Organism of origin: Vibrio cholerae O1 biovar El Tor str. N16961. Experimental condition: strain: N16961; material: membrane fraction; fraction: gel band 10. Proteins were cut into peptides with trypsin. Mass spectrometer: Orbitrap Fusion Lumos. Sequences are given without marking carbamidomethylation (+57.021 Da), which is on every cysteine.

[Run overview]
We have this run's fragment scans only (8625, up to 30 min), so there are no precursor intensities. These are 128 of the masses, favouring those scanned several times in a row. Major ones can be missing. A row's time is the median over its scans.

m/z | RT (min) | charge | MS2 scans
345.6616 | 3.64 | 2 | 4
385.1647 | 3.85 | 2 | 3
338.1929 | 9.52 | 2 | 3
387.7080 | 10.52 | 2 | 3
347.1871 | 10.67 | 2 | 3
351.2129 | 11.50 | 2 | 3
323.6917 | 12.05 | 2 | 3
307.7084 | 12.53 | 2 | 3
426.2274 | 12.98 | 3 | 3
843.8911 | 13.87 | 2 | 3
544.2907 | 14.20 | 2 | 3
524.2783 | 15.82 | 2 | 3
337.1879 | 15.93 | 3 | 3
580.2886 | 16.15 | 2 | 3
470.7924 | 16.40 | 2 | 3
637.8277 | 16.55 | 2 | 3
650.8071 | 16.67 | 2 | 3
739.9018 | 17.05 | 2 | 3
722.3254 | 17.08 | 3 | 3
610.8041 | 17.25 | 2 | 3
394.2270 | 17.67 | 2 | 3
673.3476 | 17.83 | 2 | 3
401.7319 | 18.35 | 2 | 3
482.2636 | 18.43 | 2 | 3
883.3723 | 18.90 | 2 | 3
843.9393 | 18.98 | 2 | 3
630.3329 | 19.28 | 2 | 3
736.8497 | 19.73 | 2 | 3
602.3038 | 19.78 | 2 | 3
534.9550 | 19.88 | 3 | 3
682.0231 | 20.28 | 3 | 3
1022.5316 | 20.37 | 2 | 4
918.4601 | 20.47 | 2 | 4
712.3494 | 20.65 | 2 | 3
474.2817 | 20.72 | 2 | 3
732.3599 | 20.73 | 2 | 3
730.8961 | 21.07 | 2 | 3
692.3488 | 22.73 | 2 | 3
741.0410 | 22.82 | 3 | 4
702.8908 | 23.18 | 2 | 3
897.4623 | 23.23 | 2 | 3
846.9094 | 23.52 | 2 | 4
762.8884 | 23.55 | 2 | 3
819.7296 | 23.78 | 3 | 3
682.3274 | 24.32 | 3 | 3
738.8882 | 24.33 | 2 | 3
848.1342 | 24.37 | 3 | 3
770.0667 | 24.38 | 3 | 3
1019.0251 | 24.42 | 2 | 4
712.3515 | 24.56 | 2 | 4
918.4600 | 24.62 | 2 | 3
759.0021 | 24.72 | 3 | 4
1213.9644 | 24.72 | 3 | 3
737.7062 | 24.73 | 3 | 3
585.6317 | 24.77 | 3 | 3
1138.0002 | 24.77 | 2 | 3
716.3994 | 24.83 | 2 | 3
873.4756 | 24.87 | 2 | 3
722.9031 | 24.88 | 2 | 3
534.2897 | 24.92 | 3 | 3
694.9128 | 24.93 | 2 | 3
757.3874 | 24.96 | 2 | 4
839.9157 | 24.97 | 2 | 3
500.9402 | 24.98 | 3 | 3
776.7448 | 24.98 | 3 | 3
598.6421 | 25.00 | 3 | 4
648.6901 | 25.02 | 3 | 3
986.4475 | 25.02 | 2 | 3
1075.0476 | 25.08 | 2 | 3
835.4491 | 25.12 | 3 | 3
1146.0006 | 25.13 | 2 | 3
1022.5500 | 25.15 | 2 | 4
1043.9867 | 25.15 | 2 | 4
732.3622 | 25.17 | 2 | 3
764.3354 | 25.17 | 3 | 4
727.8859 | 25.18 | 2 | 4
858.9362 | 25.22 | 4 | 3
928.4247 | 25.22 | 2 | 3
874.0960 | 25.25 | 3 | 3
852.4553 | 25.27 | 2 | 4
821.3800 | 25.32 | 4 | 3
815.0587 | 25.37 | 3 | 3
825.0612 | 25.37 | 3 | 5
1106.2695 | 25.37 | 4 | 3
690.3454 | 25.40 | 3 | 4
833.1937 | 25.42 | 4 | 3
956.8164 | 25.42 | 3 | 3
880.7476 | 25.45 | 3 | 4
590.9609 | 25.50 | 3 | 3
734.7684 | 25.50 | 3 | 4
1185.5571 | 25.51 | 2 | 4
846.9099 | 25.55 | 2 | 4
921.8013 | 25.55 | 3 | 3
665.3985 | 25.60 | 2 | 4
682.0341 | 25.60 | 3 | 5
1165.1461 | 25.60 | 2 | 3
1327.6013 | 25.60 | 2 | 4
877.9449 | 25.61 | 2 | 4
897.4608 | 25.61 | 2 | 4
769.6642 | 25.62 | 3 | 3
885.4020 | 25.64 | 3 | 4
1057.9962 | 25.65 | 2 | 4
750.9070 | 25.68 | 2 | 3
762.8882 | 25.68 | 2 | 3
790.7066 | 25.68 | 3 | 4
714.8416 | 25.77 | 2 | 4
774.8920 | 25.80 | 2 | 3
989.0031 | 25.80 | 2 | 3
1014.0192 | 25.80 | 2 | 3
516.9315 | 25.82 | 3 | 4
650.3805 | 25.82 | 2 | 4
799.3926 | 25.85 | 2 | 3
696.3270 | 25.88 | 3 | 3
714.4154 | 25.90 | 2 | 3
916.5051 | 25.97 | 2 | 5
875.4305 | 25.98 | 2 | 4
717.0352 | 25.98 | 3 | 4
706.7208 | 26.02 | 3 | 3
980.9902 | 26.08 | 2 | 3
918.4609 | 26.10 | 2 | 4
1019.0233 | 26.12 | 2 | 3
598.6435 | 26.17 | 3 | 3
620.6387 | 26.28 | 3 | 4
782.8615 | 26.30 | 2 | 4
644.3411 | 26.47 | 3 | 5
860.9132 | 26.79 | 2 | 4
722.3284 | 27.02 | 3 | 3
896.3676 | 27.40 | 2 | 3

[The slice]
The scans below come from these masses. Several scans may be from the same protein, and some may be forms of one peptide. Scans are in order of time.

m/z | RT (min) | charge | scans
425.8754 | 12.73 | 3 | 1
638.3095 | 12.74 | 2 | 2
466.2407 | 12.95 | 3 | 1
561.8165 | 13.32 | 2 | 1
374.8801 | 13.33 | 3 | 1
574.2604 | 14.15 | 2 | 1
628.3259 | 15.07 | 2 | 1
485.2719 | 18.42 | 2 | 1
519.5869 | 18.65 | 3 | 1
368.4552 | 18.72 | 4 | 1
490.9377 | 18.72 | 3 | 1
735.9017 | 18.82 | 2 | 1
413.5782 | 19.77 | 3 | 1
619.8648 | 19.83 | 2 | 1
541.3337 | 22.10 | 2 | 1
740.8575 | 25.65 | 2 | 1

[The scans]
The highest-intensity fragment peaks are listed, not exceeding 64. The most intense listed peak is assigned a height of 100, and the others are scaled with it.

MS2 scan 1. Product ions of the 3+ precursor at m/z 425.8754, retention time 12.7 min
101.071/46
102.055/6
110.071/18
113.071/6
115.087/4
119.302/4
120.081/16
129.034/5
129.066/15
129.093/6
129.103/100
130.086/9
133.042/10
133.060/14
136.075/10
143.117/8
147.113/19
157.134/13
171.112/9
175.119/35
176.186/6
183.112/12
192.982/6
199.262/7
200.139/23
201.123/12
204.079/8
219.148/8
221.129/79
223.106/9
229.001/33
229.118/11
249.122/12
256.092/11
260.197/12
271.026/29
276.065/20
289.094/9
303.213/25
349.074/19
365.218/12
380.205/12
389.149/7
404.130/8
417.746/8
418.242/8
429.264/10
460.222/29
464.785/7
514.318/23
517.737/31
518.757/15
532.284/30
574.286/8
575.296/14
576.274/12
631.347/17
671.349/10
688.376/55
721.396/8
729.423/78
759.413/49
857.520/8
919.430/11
Assigned peaks: y1 at 147.113 | y2 at 303.213 | y3 at 418.242 | y4 at 532.284 | y5 at 631.347 | y6 at 688.376 | y7 at 759.413 | y7^2 at 380.205 | y8 at 919.430 | y8^2 at 460.222 | y9^2 at 517.737 | y10^2 at 574.286 | b2 at 129.066 | y1-H2O at 129.103 | y1-NH3 at 130.086 | y6-NH3 at 671.349 | a2 at 101.071 | int(CAG) at 289.094 | int(LDC) at 389.149 | Imm-C(cam) at 133.042
Leading candidate: GALDCAGVNDRK [0.99]
Protein: Small ribosomal subunit protein uS12 (rpsL, A5F3L3)

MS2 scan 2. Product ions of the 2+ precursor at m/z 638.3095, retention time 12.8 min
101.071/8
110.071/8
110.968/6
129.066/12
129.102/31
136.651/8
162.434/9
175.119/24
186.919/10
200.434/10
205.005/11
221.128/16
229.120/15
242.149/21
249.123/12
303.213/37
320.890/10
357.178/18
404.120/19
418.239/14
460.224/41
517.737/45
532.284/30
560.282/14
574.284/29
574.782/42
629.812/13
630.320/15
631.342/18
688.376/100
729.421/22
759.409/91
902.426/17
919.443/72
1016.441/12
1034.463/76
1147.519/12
Same neutral mass as scan 1, at another charge and at about the same time. Recurring here: that scan's y4, y5, y6, y7, y8, y8^2, y9^2 and y10^2.
Assigned peaks: y2 at 303.213 | y3 at 418.239 | y4 at 532.284 | y5 at 631.342 | y6 at 688.376 | y7 at 759.409 | y8 at 919.443 | y8^2 at 460.224 | y9 at 1034.463 | y9^2 at 517.737 | y10^2 at 574.284 | b2 at 129.066 | b3 at 242.149 | b4 at 357.178 | y1-H2O at 129.102 | y8-NH3 at 902.426 | a2 at 101.071 | int(LD) at 229.120 | int(DCAG) at 404.120
Leading candidate: GALDCAGVNDRK [0.99]
Protein: Small ribosomal subunit protein uS12 (rpsL, A5F3L3)

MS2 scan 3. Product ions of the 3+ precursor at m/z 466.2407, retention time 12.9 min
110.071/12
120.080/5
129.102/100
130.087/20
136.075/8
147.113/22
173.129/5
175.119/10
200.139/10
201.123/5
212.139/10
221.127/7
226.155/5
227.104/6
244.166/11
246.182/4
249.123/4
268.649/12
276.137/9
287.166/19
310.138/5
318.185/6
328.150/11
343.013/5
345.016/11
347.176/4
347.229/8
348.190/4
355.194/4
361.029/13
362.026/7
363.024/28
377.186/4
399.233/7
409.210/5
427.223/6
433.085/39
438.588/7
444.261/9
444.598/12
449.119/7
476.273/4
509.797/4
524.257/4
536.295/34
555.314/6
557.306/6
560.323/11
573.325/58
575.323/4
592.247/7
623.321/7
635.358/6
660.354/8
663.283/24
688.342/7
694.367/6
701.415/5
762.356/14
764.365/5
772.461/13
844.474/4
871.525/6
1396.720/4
Assigned peaks: y1 at 175.119 | y4 at 592.247 | y5 at 663.283 | y6 at 762.356 | b3 at 399.233 | b4 at 536.295 | b4^2 at 268.649 | b5 at 635.358 | b5^2 at 318.185 | Imm-H at 110.071
Leading candidate: RLEHVVAQCER [0.99]
Protein: GGDEF domain-containing protein (VC_1067, Q9KT38)
Another precursor seems to contribute: M[+15.9949]KTFVAKPETVK/3 at m/z 465.59, with y1 at 147.113 | y2 at 246.182 | b2 at 276.137 | y3 at 347.229 | b3 at 377.186 | y4 at 476.273 | y5 at 573.325 | b5 at 623.321 | y6 at 701.415 | y8 at 871.525

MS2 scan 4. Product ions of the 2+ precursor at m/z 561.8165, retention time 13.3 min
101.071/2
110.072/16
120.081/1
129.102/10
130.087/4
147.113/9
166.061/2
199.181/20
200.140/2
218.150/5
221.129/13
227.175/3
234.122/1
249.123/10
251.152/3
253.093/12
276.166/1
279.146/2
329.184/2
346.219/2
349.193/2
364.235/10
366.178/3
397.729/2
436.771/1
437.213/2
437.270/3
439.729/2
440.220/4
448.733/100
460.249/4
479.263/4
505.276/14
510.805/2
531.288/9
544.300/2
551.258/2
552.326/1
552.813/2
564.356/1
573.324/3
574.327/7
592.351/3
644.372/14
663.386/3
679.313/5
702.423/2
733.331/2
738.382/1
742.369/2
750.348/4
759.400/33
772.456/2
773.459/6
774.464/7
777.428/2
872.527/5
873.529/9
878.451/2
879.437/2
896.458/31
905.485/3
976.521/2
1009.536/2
Assigned peaks: y1 at 147.113 | y2 at 218.150 | y4 at 460.249 | y5 at 531.288 | y6 at 644.372 | y7 at 759.400 | y8 at 896.458 | y8^2 at 448.733 | y9 at 1009.536 | y9^2 at 505.276 | b2 at 227.175 | b3 at 364.235 | b4 at 479.263 | b5 at 592.351 | b6 at 663.386 | b7 at 777.428 | b8 at 905.485 | b9 at 976.521 | y1-H2O at 129.102 | y1-NH3 at 130.087 | y2-H2O at 200.140 | y3-NH3 at 329.184 | y7-NH3 at 742.369 | y8-H2O at 878.451 | y8-NH3 at 879.437 | y8-H2O^2 at 439.729 | y8-NH3^2 at 440.220 | a2 at 199.181 | p-H2O^2 at 552.813 | int(IH) at 251.152 | int(HD) at 253.093 | int(IHD) at 366.178 | int(HDLA) at 437.213 | Imm-Q at 101.071 | Imm-H at 110.072
Leading candidate: IIHDLANQAK [0.99]
Protein: HD-GYP domain-containing protein (VC_2340, Q9KPM7)

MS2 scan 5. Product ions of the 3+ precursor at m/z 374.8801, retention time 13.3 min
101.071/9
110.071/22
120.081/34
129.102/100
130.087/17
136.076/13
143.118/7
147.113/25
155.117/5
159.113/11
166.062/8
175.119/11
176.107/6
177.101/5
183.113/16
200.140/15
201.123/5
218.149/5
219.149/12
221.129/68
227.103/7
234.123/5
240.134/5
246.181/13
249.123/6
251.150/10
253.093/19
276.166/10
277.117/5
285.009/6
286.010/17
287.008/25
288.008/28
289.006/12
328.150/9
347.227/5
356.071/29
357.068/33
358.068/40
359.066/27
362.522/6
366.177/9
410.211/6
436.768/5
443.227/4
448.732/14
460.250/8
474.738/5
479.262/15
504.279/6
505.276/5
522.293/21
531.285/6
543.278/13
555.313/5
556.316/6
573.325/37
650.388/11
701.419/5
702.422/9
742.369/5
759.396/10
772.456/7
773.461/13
The same neutral mass as scan 4, in a different charge state and at about the same time. Recurring here: scan 4's b4, y1, y2, y4, y5, y7, y8^2 and y9^2.
Assigned peaks: y1 at 147.113 | y2 at 218.149 | y4 at 460.250 | y5 at 531.285 | y7 at 759.396 | y8^2 at 448.732 | y9^2 at 505.276 | b4 at 479.262 | b4^2 at 240.134 | y1-H2O at 129.102 | y1-NH3 at 130.087 | y2-H2O at 200.140 | y2-NH3 at 201.123 | y4-NH3 at 443.227 | y7-NH3 at 742.369 | Imm-Q at 101.071 | Imm-H at 110.071
Leading candidate: IIHDLANQAK [0.99]
Protein: HD-GYP domain-containing protein (VC_2340, Q9KPM7)
Another precursor seems to contribute: TFVAKPETVK/3 at m/z 373.89, with y2 at 246.181 | b2 at 249.123 | y3 at 347.227 | y5 at 573.325 | y6 at 701.419 | y7 at 772.456

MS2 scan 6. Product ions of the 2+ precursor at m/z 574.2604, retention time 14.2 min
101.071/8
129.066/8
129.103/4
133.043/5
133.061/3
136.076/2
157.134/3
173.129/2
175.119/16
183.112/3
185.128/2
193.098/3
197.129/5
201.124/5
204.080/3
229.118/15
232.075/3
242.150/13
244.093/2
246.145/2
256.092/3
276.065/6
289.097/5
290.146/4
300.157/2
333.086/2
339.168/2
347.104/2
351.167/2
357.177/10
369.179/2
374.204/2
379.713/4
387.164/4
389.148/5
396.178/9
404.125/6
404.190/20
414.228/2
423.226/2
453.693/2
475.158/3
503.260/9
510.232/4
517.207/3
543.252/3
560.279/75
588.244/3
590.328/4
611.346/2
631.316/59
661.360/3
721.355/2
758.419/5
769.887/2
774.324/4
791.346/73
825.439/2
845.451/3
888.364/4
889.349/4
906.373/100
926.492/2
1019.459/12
Relative to scan 1, this peptide measures about 128.10 Da lighter. Shared peaks include scan 1's b2. Shifted by that mass: that scan's y2 to 175.119 (y1 here), y3 to 290.146 (y2 here), y4 to 404.190 (y3 here), y5 to 503.260 (y4 here), y6 to 560.279 (y5 here).
Assigned peaks: y1 at 175.119 | y2 at 290.146 | y3 at 404.190 | y4 at 503.260 | y5 at 560.279 | y6 at 631.316 | y7 at 791.346 | y7^2 at 396.178 | y8 at 906.373 | y8^2 at 453.693 | y9 at 1019.459 | y9^2 at 510.232 | b2 at 129.066 | b3 at 242.150 | b4 at 357.177 | b5 at 517.207 | b6 at 588.244 | y3-NH3 at 387.164 | y5-NH3 at 543.252 | y7-NH3 at 774.324 | y8-H2O at 888.364 | y8-NH3 at 889.349 | b4-H2O at 339.168 | a2 at 101.071 | int(AL-CO) at 157.134 | int(AL) at 185.128 | int(LD-CO) at 201.124 | int(CA-CO) at 204.080 | int(LD) at 229.118 | int(CA) at 232.075 | int(DC) at 276.065 | int(CAG) at 289.097 | int(ALD) at 300.157 | int(DCA) at 347.104 | int(LDC) at 389.148 | int(DCAG) at 404.125 | Imm-C(cam) at 133.043
Leading candidate: GALDCAGVNDR [0.99]
Protein: Small ribosomal subunit protein uS12 (rpsL, A5F3L3)

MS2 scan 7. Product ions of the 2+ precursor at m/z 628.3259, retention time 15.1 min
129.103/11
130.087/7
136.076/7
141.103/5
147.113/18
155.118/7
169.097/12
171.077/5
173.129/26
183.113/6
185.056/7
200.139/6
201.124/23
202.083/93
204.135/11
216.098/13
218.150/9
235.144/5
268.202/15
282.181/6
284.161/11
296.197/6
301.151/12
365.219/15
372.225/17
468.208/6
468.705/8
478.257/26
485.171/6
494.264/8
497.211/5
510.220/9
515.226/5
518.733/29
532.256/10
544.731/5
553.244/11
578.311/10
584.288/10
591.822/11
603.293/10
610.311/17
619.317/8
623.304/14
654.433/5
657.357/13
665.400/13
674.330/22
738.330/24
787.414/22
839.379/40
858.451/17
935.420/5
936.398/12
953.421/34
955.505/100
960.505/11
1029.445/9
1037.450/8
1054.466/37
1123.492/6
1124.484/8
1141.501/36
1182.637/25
Assigned peaks: y1 at 147.113 | y3 at 372.225 | y4 at 532.256 | y5 at 603.293 | y6 at 674.330 | y7 at 787.414 | y8 at 858.451 | y9 at 955.505 | y9^2 at 478.257 | b2 at 202.083 | b3 at 301.151 | y1-H2O at 129.103 | y1-NH3 at 130.087 | y4-NH3 at 515.226 | b2-NH3 at 185.056 | p-H2O^2 at 619.317 | int(PAL) at 282.181 | int(PALAAC) at 584.288
Leading candidate: SNVPALAACPQK [0.99]
Protein: Small ribosomal subunit protein uS12 (rpsL, A5F3L3)
Another precursor seems to contribute: LSTNTDEEFAK/2 at m/z 627.80, with b2 at 201.124 | y2 at 218.150 | y3 at 365.219 | y4 at 494.264 | y5 at 623.304 | y6 at 738.330 | y7 at 839.379 | y8 at 953.421 | b9 at 1037.450 | y9 at 1054.466 | y10 at 1141.501

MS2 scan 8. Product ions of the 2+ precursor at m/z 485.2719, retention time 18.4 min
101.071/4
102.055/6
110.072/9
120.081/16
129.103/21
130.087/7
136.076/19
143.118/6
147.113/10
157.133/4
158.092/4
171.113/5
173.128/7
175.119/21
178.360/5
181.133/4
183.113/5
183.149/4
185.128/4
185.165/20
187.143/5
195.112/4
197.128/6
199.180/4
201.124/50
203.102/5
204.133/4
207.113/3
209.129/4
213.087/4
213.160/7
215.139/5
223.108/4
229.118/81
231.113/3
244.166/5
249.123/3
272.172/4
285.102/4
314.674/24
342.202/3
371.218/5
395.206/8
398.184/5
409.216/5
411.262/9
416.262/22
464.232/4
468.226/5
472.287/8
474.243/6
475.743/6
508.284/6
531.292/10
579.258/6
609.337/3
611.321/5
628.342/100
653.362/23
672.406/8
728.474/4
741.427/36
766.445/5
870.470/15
Assigned peaks: y1 at 175.119 | y3 at 416.262 | y4 at 531.292 | y5 at 628.342 | y5^2 at 314.674 | y6 at 741.427 | y6^2 at 371.218 | y7 at 870.470 | b2 at 229.118 | b3 at 342.202 | y1-NH3 at 158.092 | y5-NH3 at 611.321 | a2 at 201.124 | int(PD) at 213.087 | Imm-Q at 101.071 | Imm-E at 102.055
Leading candidate: VELPDIQR [0.99]
Protein: HD-GYP domain-containing protein (VC_2340, Q9KPM7)

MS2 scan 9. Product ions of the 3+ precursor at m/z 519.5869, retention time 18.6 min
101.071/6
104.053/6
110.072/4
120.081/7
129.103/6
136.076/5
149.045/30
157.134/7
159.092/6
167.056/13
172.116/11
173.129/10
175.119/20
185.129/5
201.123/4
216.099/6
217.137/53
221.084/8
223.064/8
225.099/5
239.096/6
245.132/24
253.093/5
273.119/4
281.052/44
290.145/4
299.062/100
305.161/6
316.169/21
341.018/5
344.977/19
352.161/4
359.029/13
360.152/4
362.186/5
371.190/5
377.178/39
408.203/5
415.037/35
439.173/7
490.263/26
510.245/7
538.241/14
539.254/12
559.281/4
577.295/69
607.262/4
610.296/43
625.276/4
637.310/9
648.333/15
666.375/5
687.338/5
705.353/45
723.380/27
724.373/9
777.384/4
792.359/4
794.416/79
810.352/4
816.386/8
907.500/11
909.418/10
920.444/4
Assigned peaks: no ion series assigned
Leading candidate: no reliable match

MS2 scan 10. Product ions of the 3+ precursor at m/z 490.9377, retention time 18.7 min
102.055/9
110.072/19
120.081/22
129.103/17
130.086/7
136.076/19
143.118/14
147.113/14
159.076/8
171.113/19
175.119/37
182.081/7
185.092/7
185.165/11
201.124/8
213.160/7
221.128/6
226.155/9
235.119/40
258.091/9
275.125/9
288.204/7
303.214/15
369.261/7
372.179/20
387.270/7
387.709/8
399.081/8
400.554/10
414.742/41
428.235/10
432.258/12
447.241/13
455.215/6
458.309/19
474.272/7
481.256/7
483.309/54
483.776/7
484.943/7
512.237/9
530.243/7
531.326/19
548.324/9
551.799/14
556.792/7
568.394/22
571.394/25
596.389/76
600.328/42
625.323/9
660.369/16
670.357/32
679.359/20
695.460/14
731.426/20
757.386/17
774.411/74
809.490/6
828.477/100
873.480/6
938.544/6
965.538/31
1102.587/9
Assigned peaks: y1 at 175.119 | y2 at 288.204 | y3 at 387.270 | y4 at 458.309 | y5 at 571.394 | y6 at 731.426 | y7 at 828.477 | y7^2 at 414.742 | y8 at 965.538 | y9 at 1102.587 | y9^2 at 551.799 | y10^2 at 600.328 | y10^3 at 400.554 | y12^2 at 679.359 | b2 at 171.113 | y12-H2O^2 at 670.357 | b6-H2O at 625.323 | a2 at 143.118 | int(GT) at 159.076 | int(VL-CO) at 185.165 | int(VL) at 213.160 | int(PH) at 235.119 | int(PC) at 258.091 | int(HH) at 275.125 | int(PHH) at 372.179 | Imm-H at 110.072
Leading candidate: LGTPHHPCLAVLR [0.99]
Protein: HD-GYP domain-containing protein (VC_2340, Q9KPM7)
Another precursor seems to contribute: RVINLVNEVEKR/3 at m/z 490.29, with y2 at 303.214 | b3 at 369.261 | y3 at 432.258 | y4 at 531.326 | b5 at 596.389 | y5 at 660.369 | b6 at 695.460 | y6 at 774.411 | y7 at 873.480 | b8 at 938.544

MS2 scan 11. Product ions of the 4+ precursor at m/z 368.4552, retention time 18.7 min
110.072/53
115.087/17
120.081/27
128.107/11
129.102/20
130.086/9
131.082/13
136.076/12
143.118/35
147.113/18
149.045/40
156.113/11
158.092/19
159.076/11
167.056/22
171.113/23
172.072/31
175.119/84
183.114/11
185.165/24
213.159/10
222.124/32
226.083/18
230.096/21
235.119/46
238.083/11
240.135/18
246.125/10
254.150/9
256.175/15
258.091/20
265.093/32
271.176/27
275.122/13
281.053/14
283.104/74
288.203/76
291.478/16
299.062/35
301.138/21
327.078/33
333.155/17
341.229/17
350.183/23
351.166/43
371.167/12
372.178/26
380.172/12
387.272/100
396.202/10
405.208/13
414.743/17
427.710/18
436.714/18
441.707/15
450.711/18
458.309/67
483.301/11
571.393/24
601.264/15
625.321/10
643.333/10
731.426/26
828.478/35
The same neutral mass as scan 10, at another charge and at about the same time. The peaks in common include scan 10's y1, y2, y3, y4, y5, y6, y7 and y7^2.
Assigned peaks: y1 at 175.119 | y2 at 288.203 | y3 at 387.272 | y4 at 458.309 | y5 at 571.393 | y6 at 731.426 | y7 at 828.478 | y7^2 at 414.743 | b2 at 171.113 | b6 at 643.333 | b8^2 at 450.711 | y1-NH3 at 158.092 | y2-NH3 at 271.176 | b3-H2O at 254.150 | b6-H2O at 625.321 | b8-H2O^2 at 441.707 | a2 at 143.118 | int(GT-CO) at 131.082 | int(GT) at 159.076 | int(VL-CO) at 185.165 | int(VL) at 213.159 | int(PC-CO) at 230.096 | int(PH) at 235.119 | int(PC) at 258.091 | int(PHH) at 372.178 | Imm-H at 110.072
Leading candidate: LGTPHHPCLAVLR [0.99]
Protein: HD-GYP domain-containing protein (VC_2340, Q9KPM7)

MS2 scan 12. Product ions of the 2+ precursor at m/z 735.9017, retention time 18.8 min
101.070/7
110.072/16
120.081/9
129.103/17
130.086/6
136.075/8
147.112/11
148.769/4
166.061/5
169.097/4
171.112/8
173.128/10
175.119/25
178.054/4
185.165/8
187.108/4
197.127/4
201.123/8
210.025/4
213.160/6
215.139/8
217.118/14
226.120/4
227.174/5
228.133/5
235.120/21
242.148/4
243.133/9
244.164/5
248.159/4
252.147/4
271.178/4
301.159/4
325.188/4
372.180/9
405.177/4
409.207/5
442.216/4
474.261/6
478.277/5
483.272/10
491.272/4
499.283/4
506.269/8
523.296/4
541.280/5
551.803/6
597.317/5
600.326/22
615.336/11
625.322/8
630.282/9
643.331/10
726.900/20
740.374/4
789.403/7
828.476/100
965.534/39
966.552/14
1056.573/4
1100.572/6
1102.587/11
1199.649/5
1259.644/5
Same neutral mass as scan 10, at another charge and at about the same time. Recurring here: scan 10's b2, y1, y7, y8, y9, y9^2 and y10^2.
Assigned peaks: y1 at 175.119 | y7 at 828.476 | y8 at 965.534 | y8^2 at 483.272 | y9 at 1102.587 | y9^2 at 551.803 | y10 at 1199.649 | y10^2 at 600.326 | b2 at 171.112 | b5 at 506.269 | b6 at 643.331 | b7 at 740.374 | y2-NH3 at 271.178 | b6-H2O at 625.322 | a3 at 244.164 | a5 at 478.277 | a6 at 615.336 | p-H2O^2 at 726.900 | int(VL-CO) at 185.165 | int(VL) at 213.160 | int(PH) at 235.120 | int(PHH) at 372.180 | int(PCLAV) at 541.280 | Imm-H at 110.072
Leading candidate: LGTPHHPCLAVLR [0.99]
Protein: HD-GYP domain-containing protein (VC_2340, Q9KPM7)

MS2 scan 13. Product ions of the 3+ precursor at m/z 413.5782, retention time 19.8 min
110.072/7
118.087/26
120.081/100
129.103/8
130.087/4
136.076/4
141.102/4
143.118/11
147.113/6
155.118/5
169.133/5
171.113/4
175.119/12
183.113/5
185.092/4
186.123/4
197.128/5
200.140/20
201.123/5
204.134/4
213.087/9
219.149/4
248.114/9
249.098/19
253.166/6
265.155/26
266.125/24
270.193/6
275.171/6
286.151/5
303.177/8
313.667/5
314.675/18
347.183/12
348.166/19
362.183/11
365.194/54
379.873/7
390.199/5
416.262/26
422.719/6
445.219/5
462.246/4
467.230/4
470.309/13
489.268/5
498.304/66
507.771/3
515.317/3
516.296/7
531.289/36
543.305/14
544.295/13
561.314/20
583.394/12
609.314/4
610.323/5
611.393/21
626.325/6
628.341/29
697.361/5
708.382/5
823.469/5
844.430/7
Relative to scan 8, the neutral mass is about 269.18 Da heavier. The peaks in common include scan 8's y1, y3, y4, y5 and y5^2. Shifted by that mass: that scan's b2 to 498.304 (b4 here), b3 to 611.393 (b5 here).
Assigned peaks: y1 at 175.119 | y2 at 303.177 | y3 at 416.262 | y4 at 531.289 | y5 at 628.341 | y5^2 at 314.675 | b2 at 270.193 | b4 at 498.304 | b5 at 611.393 | b7 at 823.469 | y2-NH3 at 286.151 | b2-NH3 at 253.166 | a4 at 470.309 | a5 at 583.394
Leading candidate: IRVELPDIQR [0.99]
Protein: HD-GYP domain-containing protein (VC_2340, Q9KPM7)
Another precursor seems to contribute: NIGIFAHVDAGK/3 at m/z 414.56, with y1 at 147.113 | y2 at 204.134 | y3 at 275.171 | y4 at 390.199 | y5 at 489.268 | y6 at 626.325 | y7 at 697.361 | y8 at 844.430

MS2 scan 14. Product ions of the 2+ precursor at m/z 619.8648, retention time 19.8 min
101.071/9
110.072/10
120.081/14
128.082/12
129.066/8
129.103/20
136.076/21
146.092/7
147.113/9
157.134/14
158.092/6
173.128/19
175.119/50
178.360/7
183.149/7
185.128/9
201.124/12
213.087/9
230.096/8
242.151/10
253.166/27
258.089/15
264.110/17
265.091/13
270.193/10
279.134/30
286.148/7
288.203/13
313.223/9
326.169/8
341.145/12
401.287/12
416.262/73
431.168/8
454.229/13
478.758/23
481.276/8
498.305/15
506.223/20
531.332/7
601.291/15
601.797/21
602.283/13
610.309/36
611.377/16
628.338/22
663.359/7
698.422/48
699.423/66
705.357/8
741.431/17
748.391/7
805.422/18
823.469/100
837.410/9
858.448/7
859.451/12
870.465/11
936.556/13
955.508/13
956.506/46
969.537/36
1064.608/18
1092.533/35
Same neutral mass as scan 13, at another charge and at about the same time. The peaks in common include scan 13's b2, b4, b7, y1, y3 and y5.
Assigned peaks: y1 at 175.119 | y3 at 416.262 | y5 at 628.338 | y6 at 741.431 | y7 at 870.465 | y8 at 969.537 | b2 at 270.193 | b4 at 498.305 | b7 at 823.469 | b8 at 936.556 | b9 at 1064.608 | y1-NH3 at 158.092 | y2-NH3 at 286.148 | b2-NH3 at 253.166 | b4-NH3 at 481.276 | int(LPD) at 326.169 | int(PDIQ) at 454.229 | Imm-Q at 101.071
Leading candidate: IRVELPDIQR [0.99]
Protein: HD-GYP domain-containing protein (VC_2340, Q9KPM7)

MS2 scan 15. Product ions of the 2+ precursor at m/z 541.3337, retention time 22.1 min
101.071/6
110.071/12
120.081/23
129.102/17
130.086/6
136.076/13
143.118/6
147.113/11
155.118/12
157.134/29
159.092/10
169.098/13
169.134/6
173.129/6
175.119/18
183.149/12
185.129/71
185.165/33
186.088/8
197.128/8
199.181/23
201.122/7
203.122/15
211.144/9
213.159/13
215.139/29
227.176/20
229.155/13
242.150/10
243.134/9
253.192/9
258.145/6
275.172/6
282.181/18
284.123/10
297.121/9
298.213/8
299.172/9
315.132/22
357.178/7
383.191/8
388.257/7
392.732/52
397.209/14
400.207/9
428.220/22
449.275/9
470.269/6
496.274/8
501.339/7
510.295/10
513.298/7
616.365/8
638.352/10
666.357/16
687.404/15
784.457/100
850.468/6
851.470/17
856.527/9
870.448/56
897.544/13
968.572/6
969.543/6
Assigned peaks: y1 at 147.113 | y2 at 275.172 | y3 at 388.257 | y4 at 501.339 | y5 at 616.365 | y6 at 687.404 | y7 at 784.457 | y7^2 at 392.732 | y8 at 897.544 | y8^2 at 449.275 | y9 at 968.572 | b2 at 185.129 | b3 at 298.213 | y1-H2O at 129.102 | y1-NH3 at 130.086 | y2-NH3 at 258.145 | a2 at 157.134 | int(ALP) at 282.181 | int(PAD) at 284.123 | int(LPAD) at 397.209 | int(PADLL) at 510.295 | int(PADLLQ) at 638.352 | Imm-Q at 101.071
Leading candidate: LALPADLLQK [0.99]
Protein: HD-GYP domain-containing protein (VC_2340, Q9KPM7)

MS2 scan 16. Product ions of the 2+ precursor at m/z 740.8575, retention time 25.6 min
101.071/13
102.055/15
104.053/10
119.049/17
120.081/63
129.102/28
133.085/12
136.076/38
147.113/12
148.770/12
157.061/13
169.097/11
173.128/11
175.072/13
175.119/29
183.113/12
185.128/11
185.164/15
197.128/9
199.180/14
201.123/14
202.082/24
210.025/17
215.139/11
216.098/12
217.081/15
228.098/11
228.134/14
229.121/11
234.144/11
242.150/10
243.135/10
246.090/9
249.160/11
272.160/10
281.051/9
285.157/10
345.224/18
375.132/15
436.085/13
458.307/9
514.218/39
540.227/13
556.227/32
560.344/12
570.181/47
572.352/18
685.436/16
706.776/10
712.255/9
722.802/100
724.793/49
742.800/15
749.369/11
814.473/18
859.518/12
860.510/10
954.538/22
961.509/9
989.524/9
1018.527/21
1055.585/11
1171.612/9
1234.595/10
Assigned peaks: no ion series assigned
Leading candidate: none found
Seems to contain ions of: SSADTGM[+15.9949]ELNIGIR/2 at m/z 740.36, with b2 at 175.072 | y1 at 175.119 | y3 at 345.224 | y4 at 458.307 | y5 at 572.352 | y6 at 685.436 | y7 at 814.473 | y8 at 961.509

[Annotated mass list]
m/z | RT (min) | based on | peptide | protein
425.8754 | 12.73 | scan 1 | GALDCAGVNDRK | rpsL
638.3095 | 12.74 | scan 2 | GALDCAGVNDRK | rpsL
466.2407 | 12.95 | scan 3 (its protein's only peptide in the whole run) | RLEHVVAQCER | GGDEF domain-containing protein (Q9KT38) (rests on one peptide)
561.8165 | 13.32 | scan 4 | IIHDLANQAK | HD-GYP domain-containing protein (Q9KPM7)
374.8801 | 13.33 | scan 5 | IIHDLANQAK | HD-GYP domain-containing protein (Q9KPM7)
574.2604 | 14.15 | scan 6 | GALDCAGVNDR | rpsL
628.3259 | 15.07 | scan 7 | SNVPALAACPQK | rpsL
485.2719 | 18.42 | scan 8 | VELPDIQR | HD-GYP domain-containing protein (Q9KPM7)
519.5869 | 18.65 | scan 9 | no label | -
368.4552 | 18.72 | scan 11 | LGTPHHPCLAVLR | HD-GYP domain-containing protein (Q9KPM7)
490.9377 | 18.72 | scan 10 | LGTPHHPCLAVLR | HD-GYP domain-containing protein (Q9KPM7)
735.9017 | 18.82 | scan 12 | LGTPHHPCLAVLR | HD-GYP domain-containing protein (Q9KPM7)
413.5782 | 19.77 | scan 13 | IRVELPDIQR | HD-GYP domain-containing protein (Q9KPM7)
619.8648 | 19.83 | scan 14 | IRVELPDIQR | HD-GYP domain-containing protein (Q9KPM7)
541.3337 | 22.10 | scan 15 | LALPADLLQK | HD-GYP domain-containing protein (Q9KPM7)
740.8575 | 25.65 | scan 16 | no label | -

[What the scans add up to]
- Scans 1, 2, 6 and 7: 3 peptides of Small ribosomal subunit protein uS12 (rpsL, A5F3L3). These scans cover residues 19-30 and 100-111 of its 124 residues.
- Scans 4, 5, 8, 10, 11, 12, 13, 14 and 15: 5 peptides of HD-GYP domain-containing protein (VC_2340, Q9KPM7). These scans cover residues 30-39, 89-98, 231-240 and 270-282 of its 384 residues.